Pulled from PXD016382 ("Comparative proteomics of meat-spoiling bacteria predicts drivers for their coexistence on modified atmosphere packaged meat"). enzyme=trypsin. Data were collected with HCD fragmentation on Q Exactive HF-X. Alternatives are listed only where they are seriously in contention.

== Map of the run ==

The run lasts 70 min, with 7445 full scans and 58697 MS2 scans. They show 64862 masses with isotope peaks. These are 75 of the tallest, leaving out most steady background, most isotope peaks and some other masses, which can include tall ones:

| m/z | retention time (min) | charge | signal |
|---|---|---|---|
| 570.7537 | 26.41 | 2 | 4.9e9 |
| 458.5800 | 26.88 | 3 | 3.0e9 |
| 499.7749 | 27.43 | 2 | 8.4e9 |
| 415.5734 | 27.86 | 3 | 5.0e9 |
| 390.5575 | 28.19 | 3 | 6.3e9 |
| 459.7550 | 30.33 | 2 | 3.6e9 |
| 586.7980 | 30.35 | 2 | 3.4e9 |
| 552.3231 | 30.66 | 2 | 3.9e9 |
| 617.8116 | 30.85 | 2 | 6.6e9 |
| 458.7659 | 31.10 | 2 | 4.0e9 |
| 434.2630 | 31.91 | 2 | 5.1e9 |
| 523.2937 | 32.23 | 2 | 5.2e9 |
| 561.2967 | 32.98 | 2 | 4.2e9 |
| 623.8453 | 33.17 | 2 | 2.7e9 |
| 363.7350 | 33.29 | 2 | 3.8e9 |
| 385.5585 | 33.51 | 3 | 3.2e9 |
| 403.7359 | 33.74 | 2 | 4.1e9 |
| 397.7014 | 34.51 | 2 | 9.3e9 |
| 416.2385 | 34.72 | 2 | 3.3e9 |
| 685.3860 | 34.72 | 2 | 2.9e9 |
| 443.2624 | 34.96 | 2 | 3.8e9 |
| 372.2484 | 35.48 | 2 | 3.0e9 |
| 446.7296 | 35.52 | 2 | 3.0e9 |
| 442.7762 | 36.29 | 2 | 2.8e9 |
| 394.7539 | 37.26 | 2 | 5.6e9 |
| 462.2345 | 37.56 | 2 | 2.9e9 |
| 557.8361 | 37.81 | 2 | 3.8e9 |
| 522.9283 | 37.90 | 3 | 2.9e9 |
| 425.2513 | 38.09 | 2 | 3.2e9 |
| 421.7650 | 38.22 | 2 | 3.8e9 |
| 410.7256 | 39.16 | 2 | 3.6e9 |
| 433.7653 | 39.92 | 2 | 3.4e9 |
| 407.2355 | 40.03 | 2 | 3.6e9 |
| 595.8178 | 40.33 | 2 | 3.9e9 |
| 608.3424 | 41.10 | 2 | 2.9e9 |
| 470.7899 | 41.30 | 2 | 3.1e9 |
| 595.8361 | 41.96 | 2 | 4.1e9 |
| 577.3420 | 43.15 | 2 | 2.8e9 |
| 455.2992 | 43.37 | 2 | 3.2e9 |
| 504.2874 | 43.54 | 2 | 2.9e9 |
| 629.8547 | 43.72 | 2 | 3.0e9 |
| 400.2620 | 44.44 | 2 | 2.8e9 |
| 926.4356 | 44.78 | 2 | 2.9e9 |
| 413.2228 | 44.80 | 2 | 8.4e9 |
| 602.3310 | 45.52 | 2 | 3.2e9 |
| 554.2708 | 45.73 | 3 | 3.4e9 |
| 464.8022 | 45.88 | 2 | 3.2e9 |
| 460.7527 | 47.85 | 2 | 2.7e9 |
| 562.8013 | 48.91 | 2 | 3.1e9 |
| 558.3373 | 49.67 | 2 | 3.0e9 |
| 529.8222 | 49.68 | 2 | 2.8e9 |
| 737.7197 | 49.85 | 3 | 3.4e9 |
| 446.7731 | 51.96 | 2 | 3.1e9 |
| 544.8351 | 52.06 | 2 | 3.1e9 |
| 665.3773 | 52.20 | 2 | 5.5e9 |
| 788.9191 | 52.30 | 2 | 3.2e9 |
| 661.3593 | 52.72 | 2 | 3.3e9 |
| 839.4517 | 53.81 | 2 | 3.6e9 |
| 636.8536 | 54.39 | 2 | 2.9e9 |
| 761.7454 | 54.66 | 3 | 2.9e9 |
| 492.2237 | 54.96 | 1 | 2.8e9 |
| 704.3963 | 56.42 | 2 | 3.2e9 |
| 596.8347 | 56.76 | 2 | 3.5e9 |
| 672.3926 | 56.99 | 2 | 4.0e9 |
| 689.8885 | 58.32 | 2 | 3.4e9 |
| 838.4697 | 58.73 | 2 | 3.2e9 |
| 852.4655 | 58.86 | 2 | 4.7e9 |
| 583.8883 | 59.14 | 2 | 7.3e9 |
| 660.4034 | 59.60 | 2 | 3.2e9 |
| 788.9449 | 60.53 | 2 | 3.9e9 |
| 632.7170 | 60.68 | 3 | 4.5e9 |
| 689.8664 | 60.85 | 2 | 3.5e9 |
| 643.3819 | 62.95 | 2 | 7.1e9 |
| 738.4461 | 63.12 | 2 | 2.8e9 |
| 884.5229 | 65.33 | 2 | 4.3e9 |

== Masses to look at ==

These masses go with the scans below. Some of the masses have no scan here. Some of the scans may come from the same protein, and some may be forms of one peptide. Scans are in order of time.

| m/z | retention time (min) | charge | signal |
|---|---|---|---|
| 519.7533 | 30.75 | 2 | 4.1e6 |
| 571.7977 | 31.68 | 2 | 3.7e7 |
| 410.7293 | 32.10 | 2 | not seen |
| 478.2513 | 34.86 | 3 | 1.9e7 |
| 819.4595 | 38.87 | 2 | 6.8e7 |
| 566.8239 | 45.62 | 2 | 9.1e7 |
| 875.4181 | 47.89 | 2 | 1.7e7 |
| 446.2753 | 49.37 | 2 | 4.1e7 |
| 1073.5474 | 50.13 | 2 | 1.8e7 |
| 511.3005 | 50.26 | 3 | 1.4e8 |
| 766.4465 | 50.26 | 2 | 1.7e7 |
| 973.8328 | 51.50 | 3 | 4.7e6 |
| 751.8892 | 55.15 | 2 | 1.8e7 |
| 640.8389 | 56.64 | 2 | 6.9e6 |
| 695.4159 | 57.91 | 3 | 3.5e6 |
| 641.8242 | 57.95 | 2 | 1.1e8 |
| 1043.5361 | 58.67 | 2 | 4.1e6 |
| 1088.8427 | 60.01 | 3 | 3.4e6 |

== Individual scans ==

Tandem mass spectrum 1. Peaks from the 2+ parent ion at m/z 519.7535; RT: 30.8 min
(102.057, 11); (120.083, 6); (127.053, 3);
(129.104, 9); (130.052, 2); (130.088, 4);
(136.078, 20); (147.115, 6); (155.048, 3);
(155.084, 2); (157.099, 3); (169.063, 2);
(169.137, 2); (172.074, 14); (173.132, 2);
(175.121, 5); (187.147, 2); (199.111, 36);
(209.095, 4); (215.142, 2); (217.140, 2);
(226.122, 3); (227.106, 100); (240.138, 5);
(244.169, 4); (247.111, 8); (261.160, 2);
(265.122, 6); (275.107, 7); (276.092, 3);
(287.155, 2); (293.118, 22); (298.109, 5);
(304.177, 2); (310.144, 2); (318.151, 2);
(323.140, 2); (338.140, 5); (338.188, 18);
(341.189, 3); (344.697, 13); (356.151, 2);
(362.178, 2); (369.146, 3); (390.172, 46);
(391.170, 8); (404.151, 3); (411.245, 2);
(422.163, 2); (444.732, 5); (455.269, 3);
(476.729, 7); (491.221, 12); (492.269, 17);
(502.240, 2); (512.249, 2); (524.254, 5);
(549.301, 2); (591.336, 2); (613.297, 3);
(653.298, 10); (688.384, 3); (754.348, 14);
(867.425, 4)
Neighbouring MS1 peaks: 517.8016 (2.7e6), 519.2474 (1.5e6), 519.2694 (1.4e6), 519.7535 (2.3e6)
Match: GNLTEADYR
Est. probability: 99%
Alternatives: none found
From: 5-methyltetrahydropteroyltriglutamate--homocysteine methyltransferase (metE, A0A1D2LUW5)
Fragment assignments: y1 175.121, y2 338.188, y4 524.254, y5 653.298, y6 754.348, y7 867.425, b2 172.074, y5-H2O++ 318.151, b2-NH3 155.048, E immonium 102.057, Y immonium 136.078

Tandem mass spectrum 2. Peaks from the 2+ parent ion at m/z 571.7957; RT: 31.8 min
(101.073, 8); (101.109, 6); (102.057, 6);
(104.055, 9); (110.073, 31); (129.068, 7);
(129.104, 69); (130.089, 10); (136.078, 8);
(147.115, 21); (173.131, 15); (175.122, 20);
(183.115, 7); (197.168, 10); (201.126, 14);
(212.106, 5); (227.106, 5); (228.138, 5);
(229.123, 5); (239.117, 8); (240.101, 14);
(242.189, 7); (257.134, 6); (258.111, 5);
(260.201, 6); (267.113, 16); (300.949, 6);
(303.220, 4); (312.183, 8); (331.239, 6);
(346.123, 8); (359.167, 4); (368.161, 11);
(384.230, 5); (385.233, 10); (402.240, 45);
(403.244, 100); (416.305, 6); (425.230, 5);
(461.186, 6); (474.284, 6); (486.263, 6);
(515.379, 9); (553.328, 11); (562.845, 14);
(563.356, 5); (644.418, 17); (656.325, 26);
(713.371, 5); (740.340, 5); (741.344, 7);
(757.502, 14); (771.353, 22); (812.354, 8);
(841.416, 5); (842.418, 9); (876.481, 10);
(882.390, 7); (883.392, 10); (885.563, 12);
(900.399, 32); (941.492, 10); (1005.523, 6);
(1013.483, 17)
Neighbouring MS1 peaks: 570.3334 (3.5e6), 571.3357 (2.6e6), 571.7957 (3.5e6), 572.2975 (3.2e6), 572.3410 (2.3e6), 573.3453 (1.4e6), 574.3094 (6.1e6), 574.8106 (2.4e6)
Match: HESETIDALK
Est. probability: 99%
Alternatives: none found
From: 5-methyltetrahydropteroyltriglutamate--homocysteine methyltransferase (metE, A0A1D2LUW5)
Fragment assignments: y1 147.115, y2 260.201, y3 331.239, y8 876.481, y9 1005.523, b2 267.113, b7 812.354, b8 883.392, y1-H2O 129.104, y1-NH3 130.089, y2-H2O 242.189, a2 239.117, K immonium 101.109, E immonium 102.057, H immonium 110.073
Likely interfering peptide: EQQLEVIKR, 2+, precursor 571.84. Ions: y1 175.122, b2 258.111, y2 303.220, y3 416.305, y5 644.418, y6 757.502, y7 885.563

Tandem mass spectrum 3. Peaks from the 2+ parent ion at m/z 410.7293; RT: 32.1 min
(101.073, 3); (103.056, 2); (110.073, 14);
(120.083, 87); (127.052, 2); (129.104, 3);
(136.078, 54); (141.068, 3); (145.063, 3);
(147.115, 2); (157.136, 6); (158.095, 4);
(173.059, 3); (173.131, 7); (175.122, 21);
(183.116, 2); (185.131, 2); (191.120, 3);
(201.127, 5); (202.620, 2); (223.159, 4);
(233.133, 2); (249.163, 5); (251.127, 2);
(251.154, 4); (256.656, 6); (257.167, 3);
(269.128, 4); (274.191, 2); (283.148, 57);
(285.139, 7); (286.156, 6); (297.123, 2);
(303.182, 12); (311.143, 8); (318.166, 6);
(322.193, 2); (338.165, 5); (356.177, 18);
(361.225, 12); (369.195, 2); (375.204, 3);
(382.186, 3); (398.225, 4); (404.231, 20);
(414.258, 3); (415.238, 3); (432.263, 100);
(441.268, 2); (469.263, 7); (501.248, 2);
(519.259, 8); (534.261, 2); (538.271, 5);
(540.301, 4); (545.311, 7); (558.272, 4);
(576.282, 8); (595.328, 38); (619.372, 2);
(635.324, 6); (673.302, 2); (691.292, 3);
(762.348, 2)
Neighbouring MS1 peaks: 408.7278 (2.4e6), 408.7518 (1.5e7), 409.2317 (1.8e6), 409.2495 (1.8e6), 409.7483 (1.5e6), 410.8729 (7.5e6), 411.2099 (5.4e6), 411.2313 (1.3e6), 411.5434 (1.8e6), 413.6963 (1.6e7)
Match: ALPYAER at M+1
Est. probability: 35%
Alternatives: none found
From: 5-methyltetrahydropteroyltriglutamate--homocysteine methyltransferase (metE, A0A1D2LUW5), if the peptide is right
Fragment assignments: y1 175.122, y3 375.204, y4 538.271, y5 635.324, y5++ 318.166, b2 185.131, y1-NH3 158.095, y2-H2O 286.156, a2 157.136, Y immonium 136.078

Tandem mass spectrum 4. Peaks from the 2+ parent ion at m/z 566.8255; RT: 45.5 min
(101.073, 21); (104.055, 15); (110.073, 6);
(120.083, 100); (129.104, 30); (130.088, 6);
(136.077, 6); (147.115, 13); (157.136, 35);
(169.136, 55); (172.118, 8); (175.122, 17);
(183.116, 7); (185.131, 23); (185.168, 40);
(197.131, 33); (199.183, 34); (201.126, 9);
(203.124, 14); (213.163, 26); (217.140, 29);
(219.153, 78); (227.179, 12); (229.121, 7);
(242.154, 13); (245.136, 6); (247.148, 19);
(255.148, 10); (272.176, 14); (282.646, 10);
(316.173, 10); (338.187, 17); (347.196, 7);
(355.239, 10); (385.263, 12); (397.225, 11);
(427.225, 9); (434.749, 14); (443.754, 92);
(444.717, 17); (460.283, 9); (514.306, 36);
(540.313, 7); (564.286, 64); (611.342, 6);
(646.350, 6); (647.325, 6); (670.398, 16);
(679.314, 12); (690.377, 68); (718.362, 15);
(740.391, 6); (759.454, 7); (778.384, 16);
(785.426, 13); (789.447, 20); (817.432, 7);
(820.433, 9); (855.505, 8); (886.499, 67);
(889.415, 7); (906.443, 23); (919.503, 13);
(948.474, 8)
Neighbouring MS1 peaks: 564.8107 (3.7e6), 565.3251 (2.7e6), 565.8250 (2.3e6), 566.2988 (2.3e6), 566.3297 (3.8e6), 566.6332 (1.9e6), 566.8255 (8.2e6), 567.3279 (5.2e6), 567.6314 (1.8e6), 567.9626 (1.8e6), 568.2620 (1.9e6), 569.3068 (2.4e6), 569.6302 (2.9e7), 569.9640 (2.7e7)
Match: FVPVTELAEK
Est. probability: 99%
Alternatives: none found
From: Peptide methionine sulfoxide reductase MsrB (msrB, A0A1D2L049)
Fragment assignments: y1 147.115, y3 347.196, y4 460.283, y6 690.377, y7 789.447, y8 886.499, y8++ 443.754, b2 247.148, y1-H2O 129.104, y1-NH3 130.088, y8-H2O++ 434.749, a2 219.153, internal PVTE 427.225, internal PVTEL 540.313, F immonium 120.083
Likely interfering peptide: AIMVASYHQL, 2+, precursor 566.80. Ions: b2 185.131, b3 316.173, y3 397.225, y5 647.325, y6 718.362, y7 817.432, y8 948.474

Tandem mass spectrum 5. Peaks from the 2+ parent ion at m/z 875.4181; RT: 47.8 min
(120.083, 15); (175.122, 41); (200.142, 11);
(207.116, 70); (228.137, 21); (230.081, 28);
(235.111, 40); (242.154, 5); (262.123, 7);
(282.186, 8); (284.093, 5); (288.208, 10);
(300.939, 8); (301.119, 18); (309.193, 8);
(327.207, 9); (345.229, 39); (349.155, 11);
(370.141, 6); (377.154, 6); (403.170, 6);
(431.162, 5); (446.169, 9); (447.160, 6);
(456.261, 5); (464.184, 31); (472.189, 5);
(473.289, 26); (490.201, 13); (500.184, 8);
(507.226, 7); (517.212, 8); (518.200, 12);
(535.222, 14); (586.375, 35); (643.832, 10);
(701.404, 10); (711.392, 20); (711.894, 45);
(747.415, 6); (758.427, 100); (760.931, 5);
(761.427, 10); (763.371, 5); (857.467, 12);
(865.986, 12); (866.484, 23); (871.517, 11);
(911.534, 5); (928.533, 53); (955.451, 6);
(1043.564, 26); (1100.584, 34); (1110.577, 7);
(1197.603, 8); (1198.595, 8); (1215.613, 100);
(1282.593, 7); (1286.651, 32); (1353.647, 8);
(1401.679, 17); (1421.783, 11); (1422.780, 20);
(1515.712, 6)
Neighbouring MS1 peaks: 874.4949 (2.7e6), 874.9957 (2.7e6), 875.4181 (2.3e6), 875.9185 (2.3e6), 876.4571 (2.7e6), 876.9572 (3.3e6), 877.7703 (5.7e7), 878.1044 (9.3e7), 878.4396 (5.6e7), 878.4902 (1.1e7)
Match: SFNDAN[Deamidated]GDGIGDIQGIR
Est. probability: 99%
Alternatives: none found
From: Alpha,alpha-phosphotrehalase (treC, A0A1D2LT62)
Fragment assignments: y1 175.122, y2 288.208, y3 345.229, y4 473.289, y5 586.375, y6 701.404, y7 758.427, y8 871.517, y9 928.533, y10 1043.564, y11 1100.584, y12 1215.613, y13 1286.651, y13++ 643.832, y14 1401.679, y15 1515.712, b2 235.111, b3 349.155, b4 464.184, b5 535.222, y4-NH3 456.261, y12-H2O 1197.603, y12-NH3 1198.595, b4-H2O 446.169, b4-NH3 447.160, b5-H2O 517.212, b5-NH3 518.200, a2 207.116, a5 507.226, internal GIG 228.137, internal ND 230.081, internal IQ 242.154, internal FN 262.123, internal NDA 301.119, internal FND 377.154, F immonium 120.083

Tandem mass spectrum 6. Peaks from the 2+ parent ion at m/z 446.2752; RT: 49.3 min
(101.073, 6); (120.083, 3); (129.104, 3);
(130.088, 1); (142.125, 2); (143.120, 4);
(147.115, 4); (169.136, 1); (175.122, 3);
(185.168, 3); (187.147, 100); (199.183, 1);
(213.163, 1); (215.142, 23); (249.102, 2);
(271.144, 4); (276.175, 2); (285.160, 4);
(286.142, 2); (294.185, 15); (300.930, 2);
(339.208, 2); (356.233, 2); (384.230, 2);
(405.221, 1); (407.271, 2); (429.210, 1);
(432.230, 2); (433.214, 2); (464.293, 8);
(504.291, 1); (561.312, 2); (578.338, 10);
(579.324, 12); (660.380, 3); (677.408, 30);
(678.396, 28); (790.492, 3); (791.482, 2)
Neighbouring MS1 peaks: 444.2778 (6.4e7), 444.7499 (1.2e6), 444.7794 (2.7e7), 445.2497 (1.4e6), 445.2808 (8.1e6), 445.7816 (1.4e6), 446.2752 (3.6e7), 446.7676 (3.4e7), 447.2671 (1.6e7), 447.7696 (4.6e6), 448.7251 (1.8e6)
Match: TLVNGLFK
Est. probability: 99%
Alternatives: none found
From: Alpha,alpha-phosphotrehalase (treC, A0A1D2LT62)
Fragment assignments: y1 147.115, y2 294.185, y3 407.271, y4 464.293, y5 578.338, y6 677.408, y6++ 339.208, y7 790.492, b2 215.142, y1-H2O 129.104, y1-NH3 130.088, y2-H2O 276.175, y5-NH3 561.312, y6-NH3 660.380, a2 187.147, internal LV-CO 185.168, internal LV 213.163, internal VNG 271.144, internal NGL 285.160, internal LVNG 384.230, internal NGLF 432.230, F immonium 120.083

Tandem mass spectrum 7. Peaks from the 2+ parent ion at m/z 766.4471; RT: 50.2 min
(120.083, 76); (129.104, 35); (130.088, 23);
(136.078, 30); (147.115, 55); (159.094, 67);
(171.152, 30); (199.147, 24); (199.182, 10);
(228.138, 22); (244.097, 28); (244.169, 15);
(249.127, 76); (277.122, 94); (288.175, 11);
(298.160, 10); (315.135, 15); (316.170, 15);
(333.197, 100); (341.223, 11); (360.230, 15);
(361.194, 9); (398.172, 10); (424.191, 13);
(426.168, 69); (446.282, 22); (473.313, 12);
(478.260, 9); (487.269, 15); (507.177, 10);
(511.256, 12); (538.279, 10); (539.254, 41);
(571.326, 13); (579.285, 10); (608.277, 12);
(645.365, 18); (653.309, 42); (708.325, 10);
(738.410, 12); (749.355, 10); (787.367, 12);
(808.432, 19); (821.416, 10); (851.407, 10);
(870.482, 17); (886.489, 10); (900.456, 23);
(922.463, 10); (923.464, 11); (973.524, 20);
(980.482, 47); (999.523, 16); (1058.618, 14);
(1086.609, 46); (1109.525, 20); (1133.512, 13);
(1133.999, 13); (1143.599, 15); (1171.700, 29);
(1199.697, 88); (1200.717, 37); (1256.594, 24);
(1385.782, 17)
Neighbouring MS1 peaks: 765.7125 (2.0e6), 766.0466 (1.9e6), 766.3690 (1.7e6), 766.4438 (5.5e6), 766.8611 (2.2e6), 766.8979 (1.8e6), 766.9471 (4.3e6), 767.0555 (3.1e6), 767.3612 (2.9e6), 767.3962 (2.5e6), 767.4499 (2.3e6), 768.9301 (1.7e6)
Match: VQLRPYESIIWK
Est. probability: 99%
Alternatives: none found
From: Alpha,alpha-phosphotrehalase (treC, A0A1D2LT62)
Fragment assignments: y1 147.115, y2 333.197, y3 446.282, b2 228.138, b3 341.223, b7 886.489, b8 973.524, b8++ 487.269, b9 1086.609, b10 1199.697, b11 1385.782, y1-H2O 129.104, y1-NH3 130.088, y2-NH3 316.170, b8-H2O++ 478.260, a9 1058.618, a10 1171.700, Y immonium 136.078, W immonium 159.094

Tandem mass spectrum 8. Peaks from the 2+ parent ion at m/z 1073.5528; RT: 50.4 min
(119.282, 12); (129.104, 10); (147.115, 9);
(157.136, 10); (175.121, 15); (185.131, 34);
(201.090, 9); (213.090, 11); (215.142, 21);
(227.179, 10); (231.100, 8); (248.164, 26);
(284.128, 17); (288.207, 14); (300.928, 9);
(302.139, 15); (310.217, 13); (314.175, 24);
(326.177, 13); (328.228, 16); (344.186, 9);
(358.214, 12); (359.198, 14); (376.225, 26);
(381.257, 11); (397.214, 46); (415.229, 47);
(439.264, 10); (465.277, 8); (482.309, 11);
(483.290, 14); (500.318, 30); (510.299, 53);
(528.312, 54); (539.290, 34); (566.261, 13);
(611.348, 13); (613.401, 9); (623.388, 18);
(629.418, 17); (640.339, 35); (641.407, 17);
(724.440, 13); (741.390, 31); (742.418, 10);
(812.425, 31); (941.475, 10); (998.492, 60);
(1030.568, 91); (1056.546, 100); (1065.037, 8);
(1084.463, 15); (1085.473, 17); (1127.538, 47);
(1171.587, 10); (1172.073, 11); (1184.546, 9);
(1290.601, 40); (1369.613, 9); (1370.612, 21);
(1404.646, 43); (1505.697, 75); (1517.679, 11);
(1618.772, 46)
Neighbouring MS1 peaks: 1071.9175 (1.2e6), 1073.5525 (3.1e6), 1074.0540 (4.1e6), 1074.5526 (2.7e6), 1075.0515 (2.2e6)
Match: LAETLLTNYEGEATTYQTK
Est. probability: 99%
Alternatives: none found
From: Alpha,alpha-phosphotrehalase (treC, A0A1D2LT62)
Fragment assignments: y1 147.115, y2 248.164, y3 376.225, y4 539.290, y5 640.339, y6 741.390, y7 812.425, y8 941.475, y9 998.492, y10 1127.538, y11 1290.601, y12 1404.646, y13 1505.697, y14 1618.772, b2 185.131, b3 314.175, b4 415.229, b5 528.312, y1-H2O 129.104, y3-H2O 358.214, y3-NH3 359.198, b4-H2O 397.214, b5-H2O 510.299, b6-H2O 623.388, b7-H2O 724.440, a2 157.136, a5 500.318, p-NH3++ 1065.037, internal AE 201.090, internal ET-H2O 213.090, internal TL 215.142, internal LL 227.179, internal ET 231.100, internal AET-H2O 284.128, internal AET 302.139, internal TLL-H2O 310.217, internal ETL-H2O 326.177, internal TLL 328.228, internal ETL 344.186

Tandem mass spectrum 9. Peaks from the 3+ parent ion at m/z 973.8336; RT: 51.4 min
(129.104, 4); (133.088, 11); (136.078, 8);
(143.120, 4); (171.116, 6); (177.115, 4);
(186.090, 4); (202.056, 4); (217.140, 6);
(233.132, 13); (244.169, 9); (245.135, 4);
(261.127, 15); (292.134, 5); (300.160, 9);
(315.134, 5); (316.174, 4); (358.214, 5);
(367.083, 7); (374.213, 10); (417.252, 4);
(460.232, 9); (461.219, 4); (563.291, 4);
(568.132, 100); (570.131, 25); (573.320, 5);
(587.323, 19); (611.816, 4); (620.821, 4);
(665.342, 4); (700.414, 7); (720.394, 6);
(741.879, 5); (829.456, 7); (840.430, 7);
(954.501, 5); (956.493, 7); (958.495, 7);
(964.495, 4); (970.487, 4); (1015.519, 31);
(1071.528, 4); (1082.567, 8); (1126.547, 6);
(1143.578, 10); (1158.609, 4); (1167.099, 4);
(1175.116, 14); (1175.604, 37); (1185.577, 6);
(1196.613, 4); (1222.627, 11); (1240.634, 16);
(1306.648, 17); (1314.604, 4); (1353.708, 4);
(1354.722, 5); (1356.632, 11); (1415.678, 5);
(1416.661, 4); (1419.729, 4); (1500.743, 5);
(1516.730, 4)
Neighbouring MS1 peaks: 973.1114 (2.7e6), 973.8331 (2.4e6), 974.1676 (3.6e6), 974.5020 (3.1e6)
Match: MLALAM[Oxidation]HGLQGTPYIYQGEEIGATNPK
Est. probability: 90%
Alternatives: M[Oxidation]LALAMHGLQGTPYIYQGEEIGATNPK, probability 5%
Same sequence; the site is what is uncertain.
From: Alpha,alpha-phosphotrehalase (treC, A0A1D2LT62)
Fragment assignments (first sequence): y2 244.169, y3 358.214, y6 587.323, y7 700.414, y8 829.456, y9 958.495, y10 1015.519, y11 1143.578, y12 1306.648, y13 1419.729, y15++ 840.430, b2 245.135, b3 316.174, b9 954.501, b10 1082.567, b12 1240.634, b12++ 620.821, b14 1500.743, y1-H2O 129.104, y11-NH3 1126.547, y11-H2O++ 563.291, b12-H2O 1222.627, b12-H2O++ 611.816, b14-H2O++ 741.879, a2 217.140, internal QGE 315.134, internal PYI 374.213, internal PYIYQ 665.342, Y immonium 136.078
Likely interfering peptide: GLEMTTENTSYFLGNNR, 2+, precursor 973.97. Ions: b2 171.116, b3 300.160, y4 460.232, y5 573.320, y6 720.394, y8 970.487, y10 1185.577, y12 1415.678, y13 1516.730

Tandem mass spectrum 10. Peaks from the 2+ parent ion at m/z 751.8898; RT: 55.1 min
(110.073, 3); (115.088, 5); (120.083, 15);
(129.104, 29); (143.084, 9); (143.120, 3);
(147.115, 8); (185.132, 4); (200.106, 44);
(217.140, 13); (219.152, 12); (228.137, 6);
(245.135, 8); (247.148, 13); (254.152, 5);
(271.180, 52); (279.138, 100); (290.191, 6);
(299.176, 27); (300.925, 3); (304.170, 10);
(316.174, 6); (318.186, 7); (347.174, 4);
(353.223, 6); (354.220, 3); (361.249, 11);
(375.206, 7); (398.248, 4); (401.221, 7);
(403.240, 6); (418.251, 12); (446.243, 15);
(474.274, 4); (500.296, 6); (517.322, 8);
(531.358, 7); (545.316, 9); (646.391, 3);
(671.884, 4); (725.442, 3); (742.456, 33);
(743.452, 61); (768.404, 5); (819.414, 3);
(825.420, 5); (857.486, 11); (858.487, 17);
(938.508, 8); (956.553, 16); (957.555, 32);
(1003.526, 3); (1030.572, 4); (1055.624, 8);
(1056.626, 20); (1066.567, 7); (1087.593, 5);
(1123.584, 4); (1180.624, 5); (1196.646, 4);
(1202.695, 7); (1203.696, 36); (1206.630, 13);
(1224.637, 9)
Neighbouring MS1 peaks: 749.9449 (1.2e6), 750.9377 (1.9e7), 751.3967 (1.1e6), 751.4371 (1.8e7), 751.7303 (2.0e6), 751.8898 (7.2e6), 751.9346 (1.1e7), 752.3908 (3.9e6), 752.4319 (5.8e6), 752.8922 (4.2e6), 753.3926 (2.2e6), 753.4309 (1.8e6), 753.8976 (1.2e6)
Match: MLALAMHGLQGTPY
Est. probability: 99%
Alternatives: none found
From: Alpha,alpha-phosphotrehalase (treC, A0A1D2LT62)
Fragment assignments: y2 279.138, b2 245.135, b3 316.174, b5 500.296, b7 768.404, b8 825.420, b9 938.508, b10 1066.567, b11 1123.584, b12 1224.637, b12-H2O 1206.630, a2 217.140, a12 1196.646, internal GLQ 299.176, H immonium 110.073

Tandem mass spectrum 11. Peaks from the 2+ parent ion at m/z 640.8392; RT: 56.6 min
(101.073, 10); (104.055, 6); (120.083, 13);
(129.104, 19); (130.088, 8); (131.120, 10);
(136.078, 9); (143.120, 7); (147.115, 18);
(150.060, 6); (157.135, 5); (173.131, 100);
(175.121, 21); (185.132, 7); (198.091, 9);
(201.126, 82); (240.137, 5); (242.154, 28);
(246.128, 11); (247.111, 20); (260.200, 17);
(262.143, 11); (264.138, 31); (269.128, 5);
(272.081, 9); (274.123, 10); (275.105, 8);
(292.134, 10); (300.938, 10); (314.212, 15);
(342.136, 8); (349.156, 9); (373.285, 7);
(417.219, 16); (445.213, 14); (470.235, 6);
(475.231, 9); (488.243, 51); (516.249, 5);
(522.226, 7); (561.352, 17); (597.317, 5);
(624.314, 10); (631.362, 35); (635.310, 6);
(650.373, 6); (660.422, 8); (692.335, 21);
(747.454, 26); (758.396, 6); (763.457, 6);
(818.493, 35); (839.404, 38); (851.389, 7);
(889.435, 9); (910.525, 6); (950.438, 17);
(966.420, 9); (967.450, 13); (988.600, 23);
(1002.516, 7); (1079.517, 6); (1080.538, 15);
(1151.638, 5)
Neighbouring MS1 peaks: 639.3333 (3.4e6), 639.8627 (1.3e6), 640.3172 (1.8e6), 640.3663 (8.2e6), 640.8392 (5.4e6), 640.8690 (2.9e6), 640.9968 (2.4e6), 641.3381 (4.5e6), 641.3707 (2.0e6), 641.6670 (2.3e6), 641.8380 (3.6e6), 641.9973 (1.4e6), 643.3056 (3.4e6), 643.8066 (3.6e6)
Match: SLLQFGFPEDK
Est. probability: 99%
Alternatives: none found
From: 5-methyltetrahydropteroyltriglutamate--homocysteine methyltransferase (metE, A0A1D2LUW5)
Fragment assignments: y1 147.115, y2 262.143, y4 488.243, y5 635.310, y6 692.335, y7 839.404, y10++ 597.317, b2 201.126, b3 314.212, y1-H2O 129.104, y1-NH3 130.088, y4-H2O 470.235, y8-NH3 950.438, y8-H2O++ 475.231, b9-NH3 1002.516, a2 173.131, internal LQ 242.154, internal PED 342.136, Q immonium 101.073, F immonium 120.083
Likely interfering peptide: QYGLASVGMILK, 2+, precursor 640.37. Ions: y2 260.200, b2 292.134, b3 349.156, y3 373.285, y5 561.352, y6 660.422, y7 747.454, y8 818.493, y10 988.600

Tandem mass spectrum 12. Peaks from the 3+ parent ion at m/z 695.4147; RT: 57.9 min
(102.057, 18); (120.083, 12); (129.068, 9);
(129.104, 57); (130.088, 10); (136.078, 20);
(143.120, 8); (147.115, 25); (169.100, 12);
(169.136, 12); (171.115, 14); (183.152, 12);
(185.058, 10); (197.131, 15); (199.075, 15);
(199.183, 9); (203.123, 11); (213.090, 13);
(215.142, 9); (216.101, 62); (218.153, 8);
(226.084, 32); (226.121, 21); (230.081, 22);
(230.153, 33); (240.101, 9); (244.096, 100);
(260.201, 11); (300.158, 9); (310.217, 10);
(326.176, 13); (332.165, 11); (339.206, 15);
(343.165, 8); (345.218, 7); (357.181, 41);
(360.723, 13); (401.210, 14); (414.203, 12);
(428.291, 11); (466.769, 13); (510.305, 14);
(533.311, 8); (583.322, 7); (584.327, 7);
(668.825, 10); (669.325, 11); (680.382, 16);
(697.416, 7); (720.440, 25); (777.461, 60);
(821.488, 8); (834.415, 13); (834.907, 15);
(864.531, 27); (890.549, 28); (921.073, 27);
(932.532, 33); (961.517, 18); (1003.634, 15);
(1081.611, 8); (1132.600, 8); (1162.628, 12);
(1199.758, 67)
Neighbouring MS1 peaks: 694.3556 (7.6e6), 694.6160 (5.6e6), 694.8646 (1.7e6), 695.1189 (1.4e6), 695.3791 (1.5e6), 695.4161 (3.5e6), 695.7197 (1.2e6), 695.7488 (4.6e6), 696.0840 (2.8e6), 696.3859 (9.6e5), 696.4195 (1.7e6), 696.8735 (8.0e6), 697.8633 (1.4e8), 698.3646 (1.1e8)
Match: NELGLETKPVILGPISYLK
Est. probability: 99%
Alternatives: none found
From: 5-methyltetrahydropteroyltriglutamate--homocysteine methyltransferase (metE, A0A1D2LUW5)
Fragment assignments: y1 147.115, y2 260.201, y6 720.440, y6++ 360.723, y7 777.461, y8 890.549, y9 1003.634, y11 1199.758, y16++ 864.531, y17++ 921.073, b2 244.096, b3 357.181, b4 414.203, b10 1081.611, y1-H2O 129.104, y1-NH3 130.088, b2-H2O 226.084, a2 216.101, internal LG-CO 143.120, internal PV-CO 169.136, internal LG 171.115, internal PV 197.131, internal TK 230.153, internal ELG 300.158, internal PVI 310.217, internal GLET 401.210, E immonium 102.057, Y immonium 136.078

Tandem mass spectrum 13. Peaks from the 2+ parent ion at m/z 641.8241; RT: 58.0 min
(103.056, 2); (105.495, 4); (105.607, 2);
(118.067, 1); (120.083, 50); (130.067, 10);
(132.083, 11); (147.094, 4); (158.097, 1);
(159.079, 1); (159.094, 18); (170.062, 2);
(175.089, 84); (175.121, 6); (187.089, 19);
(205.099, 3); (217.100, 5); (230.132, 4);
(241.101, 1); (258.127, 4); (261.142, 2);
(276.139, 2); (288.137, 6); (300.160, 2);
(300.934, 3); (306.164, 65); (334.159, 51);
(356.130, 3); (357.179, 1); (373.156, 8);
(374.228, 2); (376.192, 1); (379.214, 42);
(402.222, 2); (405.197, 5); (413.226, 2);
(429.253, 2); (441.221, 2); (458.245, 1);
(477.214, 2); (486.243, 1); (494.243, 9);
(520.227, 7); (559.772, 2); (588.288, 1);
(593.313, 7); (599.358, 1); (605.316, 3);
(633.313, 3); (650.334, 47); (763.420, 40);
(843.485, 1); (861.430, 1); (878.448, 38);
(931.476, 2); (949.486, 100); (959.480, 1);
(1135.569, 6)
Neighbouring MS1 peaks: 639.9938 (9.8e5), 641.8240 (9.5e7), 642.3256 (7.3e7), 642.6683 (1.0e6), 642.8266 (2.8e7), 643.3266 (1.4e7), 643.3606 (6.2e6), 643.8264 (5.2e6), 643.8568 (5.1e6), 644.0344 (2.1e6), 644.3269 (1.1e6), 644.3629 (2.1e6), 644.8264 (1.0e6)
Match: FWADLGVDGFR
Est. probability: 99%
Alternatives: none found
From: Alpha,alpha-phosphotrehalase (treC, A0A1D2LT62)
Fragment assignments: y1 175.121, y3 379.214, y4 494.243, y5 593.313, y6 650.334, y7 763.420, y8 878.448, y9 949.486, y10 1135.569, b2 334.159, b3 405.197, b4 520.227, b5 633.313, y1-NH3 158.097, y4-NH3 477.214, y9-H2O 931.476, y10-NH3++ 559.772, a2 306.164, a5 605.316, internal GF 205.099, internal WA-CO 230.132, internal WA 258.127, internal ADL 300.160, internal ADLG 357.179, internal WAD 373.156, internal WADL 486.243, F immonium 120.083, W immonium 159.094

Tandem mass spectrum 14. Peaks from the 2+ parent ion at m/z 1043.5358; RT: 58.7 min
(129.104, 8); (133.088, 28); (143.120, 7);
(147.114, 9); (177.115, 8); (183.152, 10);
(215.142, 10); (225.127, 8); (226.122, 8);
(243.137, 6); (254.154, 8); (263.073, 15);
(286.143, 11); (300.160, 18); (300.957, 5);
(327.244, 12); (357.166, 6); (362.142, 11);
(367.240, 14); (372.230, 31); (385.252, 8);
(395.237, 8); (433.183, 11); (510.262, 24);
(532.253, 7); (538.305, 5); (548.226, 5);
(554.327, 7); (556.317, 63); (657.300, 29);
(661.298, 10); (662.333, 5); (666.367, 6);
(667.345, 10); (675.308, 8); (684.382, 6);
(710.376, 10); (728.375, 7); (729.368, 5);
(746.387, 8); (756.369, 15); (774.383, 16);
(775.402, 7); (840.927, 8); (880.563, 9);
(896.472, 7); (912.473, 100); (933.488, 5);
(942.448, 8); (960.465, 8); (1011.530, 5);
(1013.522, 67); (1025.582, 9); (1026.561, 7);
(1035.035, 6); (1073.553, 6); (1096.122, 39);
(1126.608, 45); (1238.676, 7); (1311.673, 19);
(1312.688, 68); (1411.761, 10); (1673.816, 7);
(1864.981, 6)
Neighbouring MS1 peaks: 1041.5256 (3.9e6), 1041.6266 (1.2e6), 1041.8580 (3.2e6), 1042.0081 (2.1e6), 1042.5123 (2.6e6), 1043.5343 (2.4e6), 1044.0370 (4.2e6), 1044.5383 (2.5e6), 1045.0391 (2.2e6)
Match: ELGIDM[Oxidation]VWLTPMQPSPQK
Est. probability: 99%
Alternatives: none found
From: Alpha,alpha-phosphotrehalase (treC, A0A1D2LT62)
Fragment assignments: y1 147.114, y3 372.230, y5 556.317, y6 684.382, y8 912.473, y9 1013.522, y10 1126.608, y11 1312.688, y12 1411.761, y14 1673.816, b2 243.137, b3 300.160, b6 675.308, b7 774.383, b8 960.465, b9 1073.553, y1-H2O 129.104, y5-H2O 538.305, y6-H2O 666.367, y6-NH3 667.345, b2-H2O 225.127, b4-H2O 395.237, b5-H2O 510.262, b6-H2O 657.300, b7-H2O 756.369, b8-H2O 942.448, a2 215.142, a7 746.387, p-CH4SO++ 1011.530, internal QP 226.122, internal DM[Oxidation] 263.073, internal GID 286.143, internal PMQ 357.166, internal DM[Oxidation]V 362.142, internal GIDM[Oxidation] 433.183, internal DM[Oxidation]VW 548.226

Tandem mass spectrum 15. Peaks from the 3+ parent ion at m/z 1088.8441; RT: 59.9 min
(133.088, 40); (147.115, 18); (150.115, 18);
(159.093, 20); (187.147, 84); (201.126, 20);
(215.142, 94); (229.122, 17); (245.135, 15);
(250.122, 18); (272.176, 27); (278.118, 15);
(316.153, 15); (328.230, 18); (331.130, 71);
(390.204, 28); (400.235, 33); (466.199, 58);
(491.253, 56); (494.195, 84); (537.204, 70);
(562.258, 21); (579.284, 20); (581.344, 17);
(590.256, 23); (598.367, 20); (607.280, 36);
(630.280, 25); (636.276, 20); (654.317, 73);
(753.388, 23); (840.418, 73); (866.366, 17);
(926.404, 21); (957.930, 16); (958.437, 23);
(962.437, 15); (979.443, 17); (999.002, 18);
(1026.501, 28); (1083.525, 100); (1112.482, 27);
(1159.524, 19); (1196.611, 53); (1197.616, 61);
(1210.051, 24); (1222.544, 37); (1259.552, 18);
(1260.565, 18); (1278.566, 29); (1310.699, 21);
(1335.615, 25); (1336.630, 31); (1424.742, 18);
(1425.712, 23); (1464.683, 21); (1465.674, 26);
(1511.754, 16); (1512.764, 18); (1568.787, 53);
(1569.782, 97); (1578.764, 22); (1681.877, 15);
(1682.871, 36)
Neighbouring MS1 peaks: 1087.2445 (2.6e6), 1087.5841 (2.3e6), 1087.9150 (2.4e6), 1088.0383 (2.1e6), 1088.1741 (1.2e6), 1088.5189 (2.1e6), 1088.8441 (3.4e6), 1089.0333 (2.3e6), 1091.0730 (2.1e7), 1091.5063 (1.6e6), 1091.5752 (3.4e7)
Match: TLLSDWQTGM[Oxidation]QAGGGWNALFWC[Carbamidomethyl]NHDQPR at M+2
Est. probability: 85%
Alternatives: none found
From: Alpha,alpha-phosphotrehalase (treC, A0A1D2LT62)
Fragment assignments: y2 272.176, y3 400.235, y7 926.404, y8 1112.482, y9 1259.552, y9++ 630.280, y16++ 957.930, y20++ 1159.524, y21++ 1210.051, b2 215.142, b3 328.230, b11-NH3 1260.565, a2 187.147, W immonium 159.093, y16++ 13C 958.437

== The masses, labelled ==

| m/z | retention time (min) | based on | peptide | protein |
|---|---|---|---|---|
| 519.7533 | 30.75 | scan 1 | GNLTEADYR | metE |
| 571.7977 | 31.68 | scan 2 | HESETIDALK | metE |
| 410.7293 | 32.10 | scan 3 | ALPYAER at M+1 (only a guess) | metE, if the peptide is right |
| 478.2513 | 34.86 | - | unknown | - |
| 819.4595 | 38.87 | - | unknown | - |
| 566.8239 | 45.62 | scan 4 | FVPVTELAEK | msrB |
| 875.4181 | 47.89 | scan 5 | SFNDAN[Deamidated]GDGIGDIQGIR | treC |
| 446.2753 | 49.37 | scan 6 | TLVNGLFK | treC |
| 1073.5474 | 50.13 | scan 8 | LAETLLTNYEGEATTYQTK | treC |
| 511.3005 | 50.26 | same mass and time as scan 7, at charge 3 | VQLRPYESIIWK | treC |
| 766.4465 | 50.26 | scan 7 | VQLRPYESIIWK | treC |
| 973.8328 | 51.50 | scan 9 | MLALAM[Oxidation]HGLQGTPYIYQGEEIGATNPK (site uncertain) | treC |
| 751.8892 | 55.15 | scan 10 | MLALAMHGLQGTPY | treC |
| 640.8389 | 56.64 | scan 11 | SLLQFGFPEDK | metE |
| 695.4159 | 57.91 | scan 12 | NELGLETKPVILGPISYLK | metE |
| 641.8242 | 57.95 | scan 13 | FWADLGVDGFR | treC |
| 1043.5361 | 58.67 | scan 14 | ELGIDM[Oxidation]VWLTPMQPSPQK | treC |
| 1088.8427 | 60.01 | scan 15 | TLLSDWQTGM[Oxidation]QAGGGWNALFWC[Carbamidomethyl]NHDQPR at M+2 | treC |

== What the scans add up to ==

- Scans 1, 2, 11 and 12: 4 peptides of 5-methyltetrahydropteroyltriglutamate--homocysteine methyltransferase (metE, A0A1D2LUW5). These scans cover residues 148-166, 274-284, 456-464 and 738-747 of its 761 residues. Scan 3 may belong here too.
- Scans 5, 6, 7, 8, 9, 10, 13, 14 and 15: 9 peptides of Alpha,alpha-phosphotrehalase (treC, A0A1D2LT62). These scans cover residues 18-34, 42-59, 187-197, 301-328, 347-373, 472-479 and 521-551 of its 556 residues.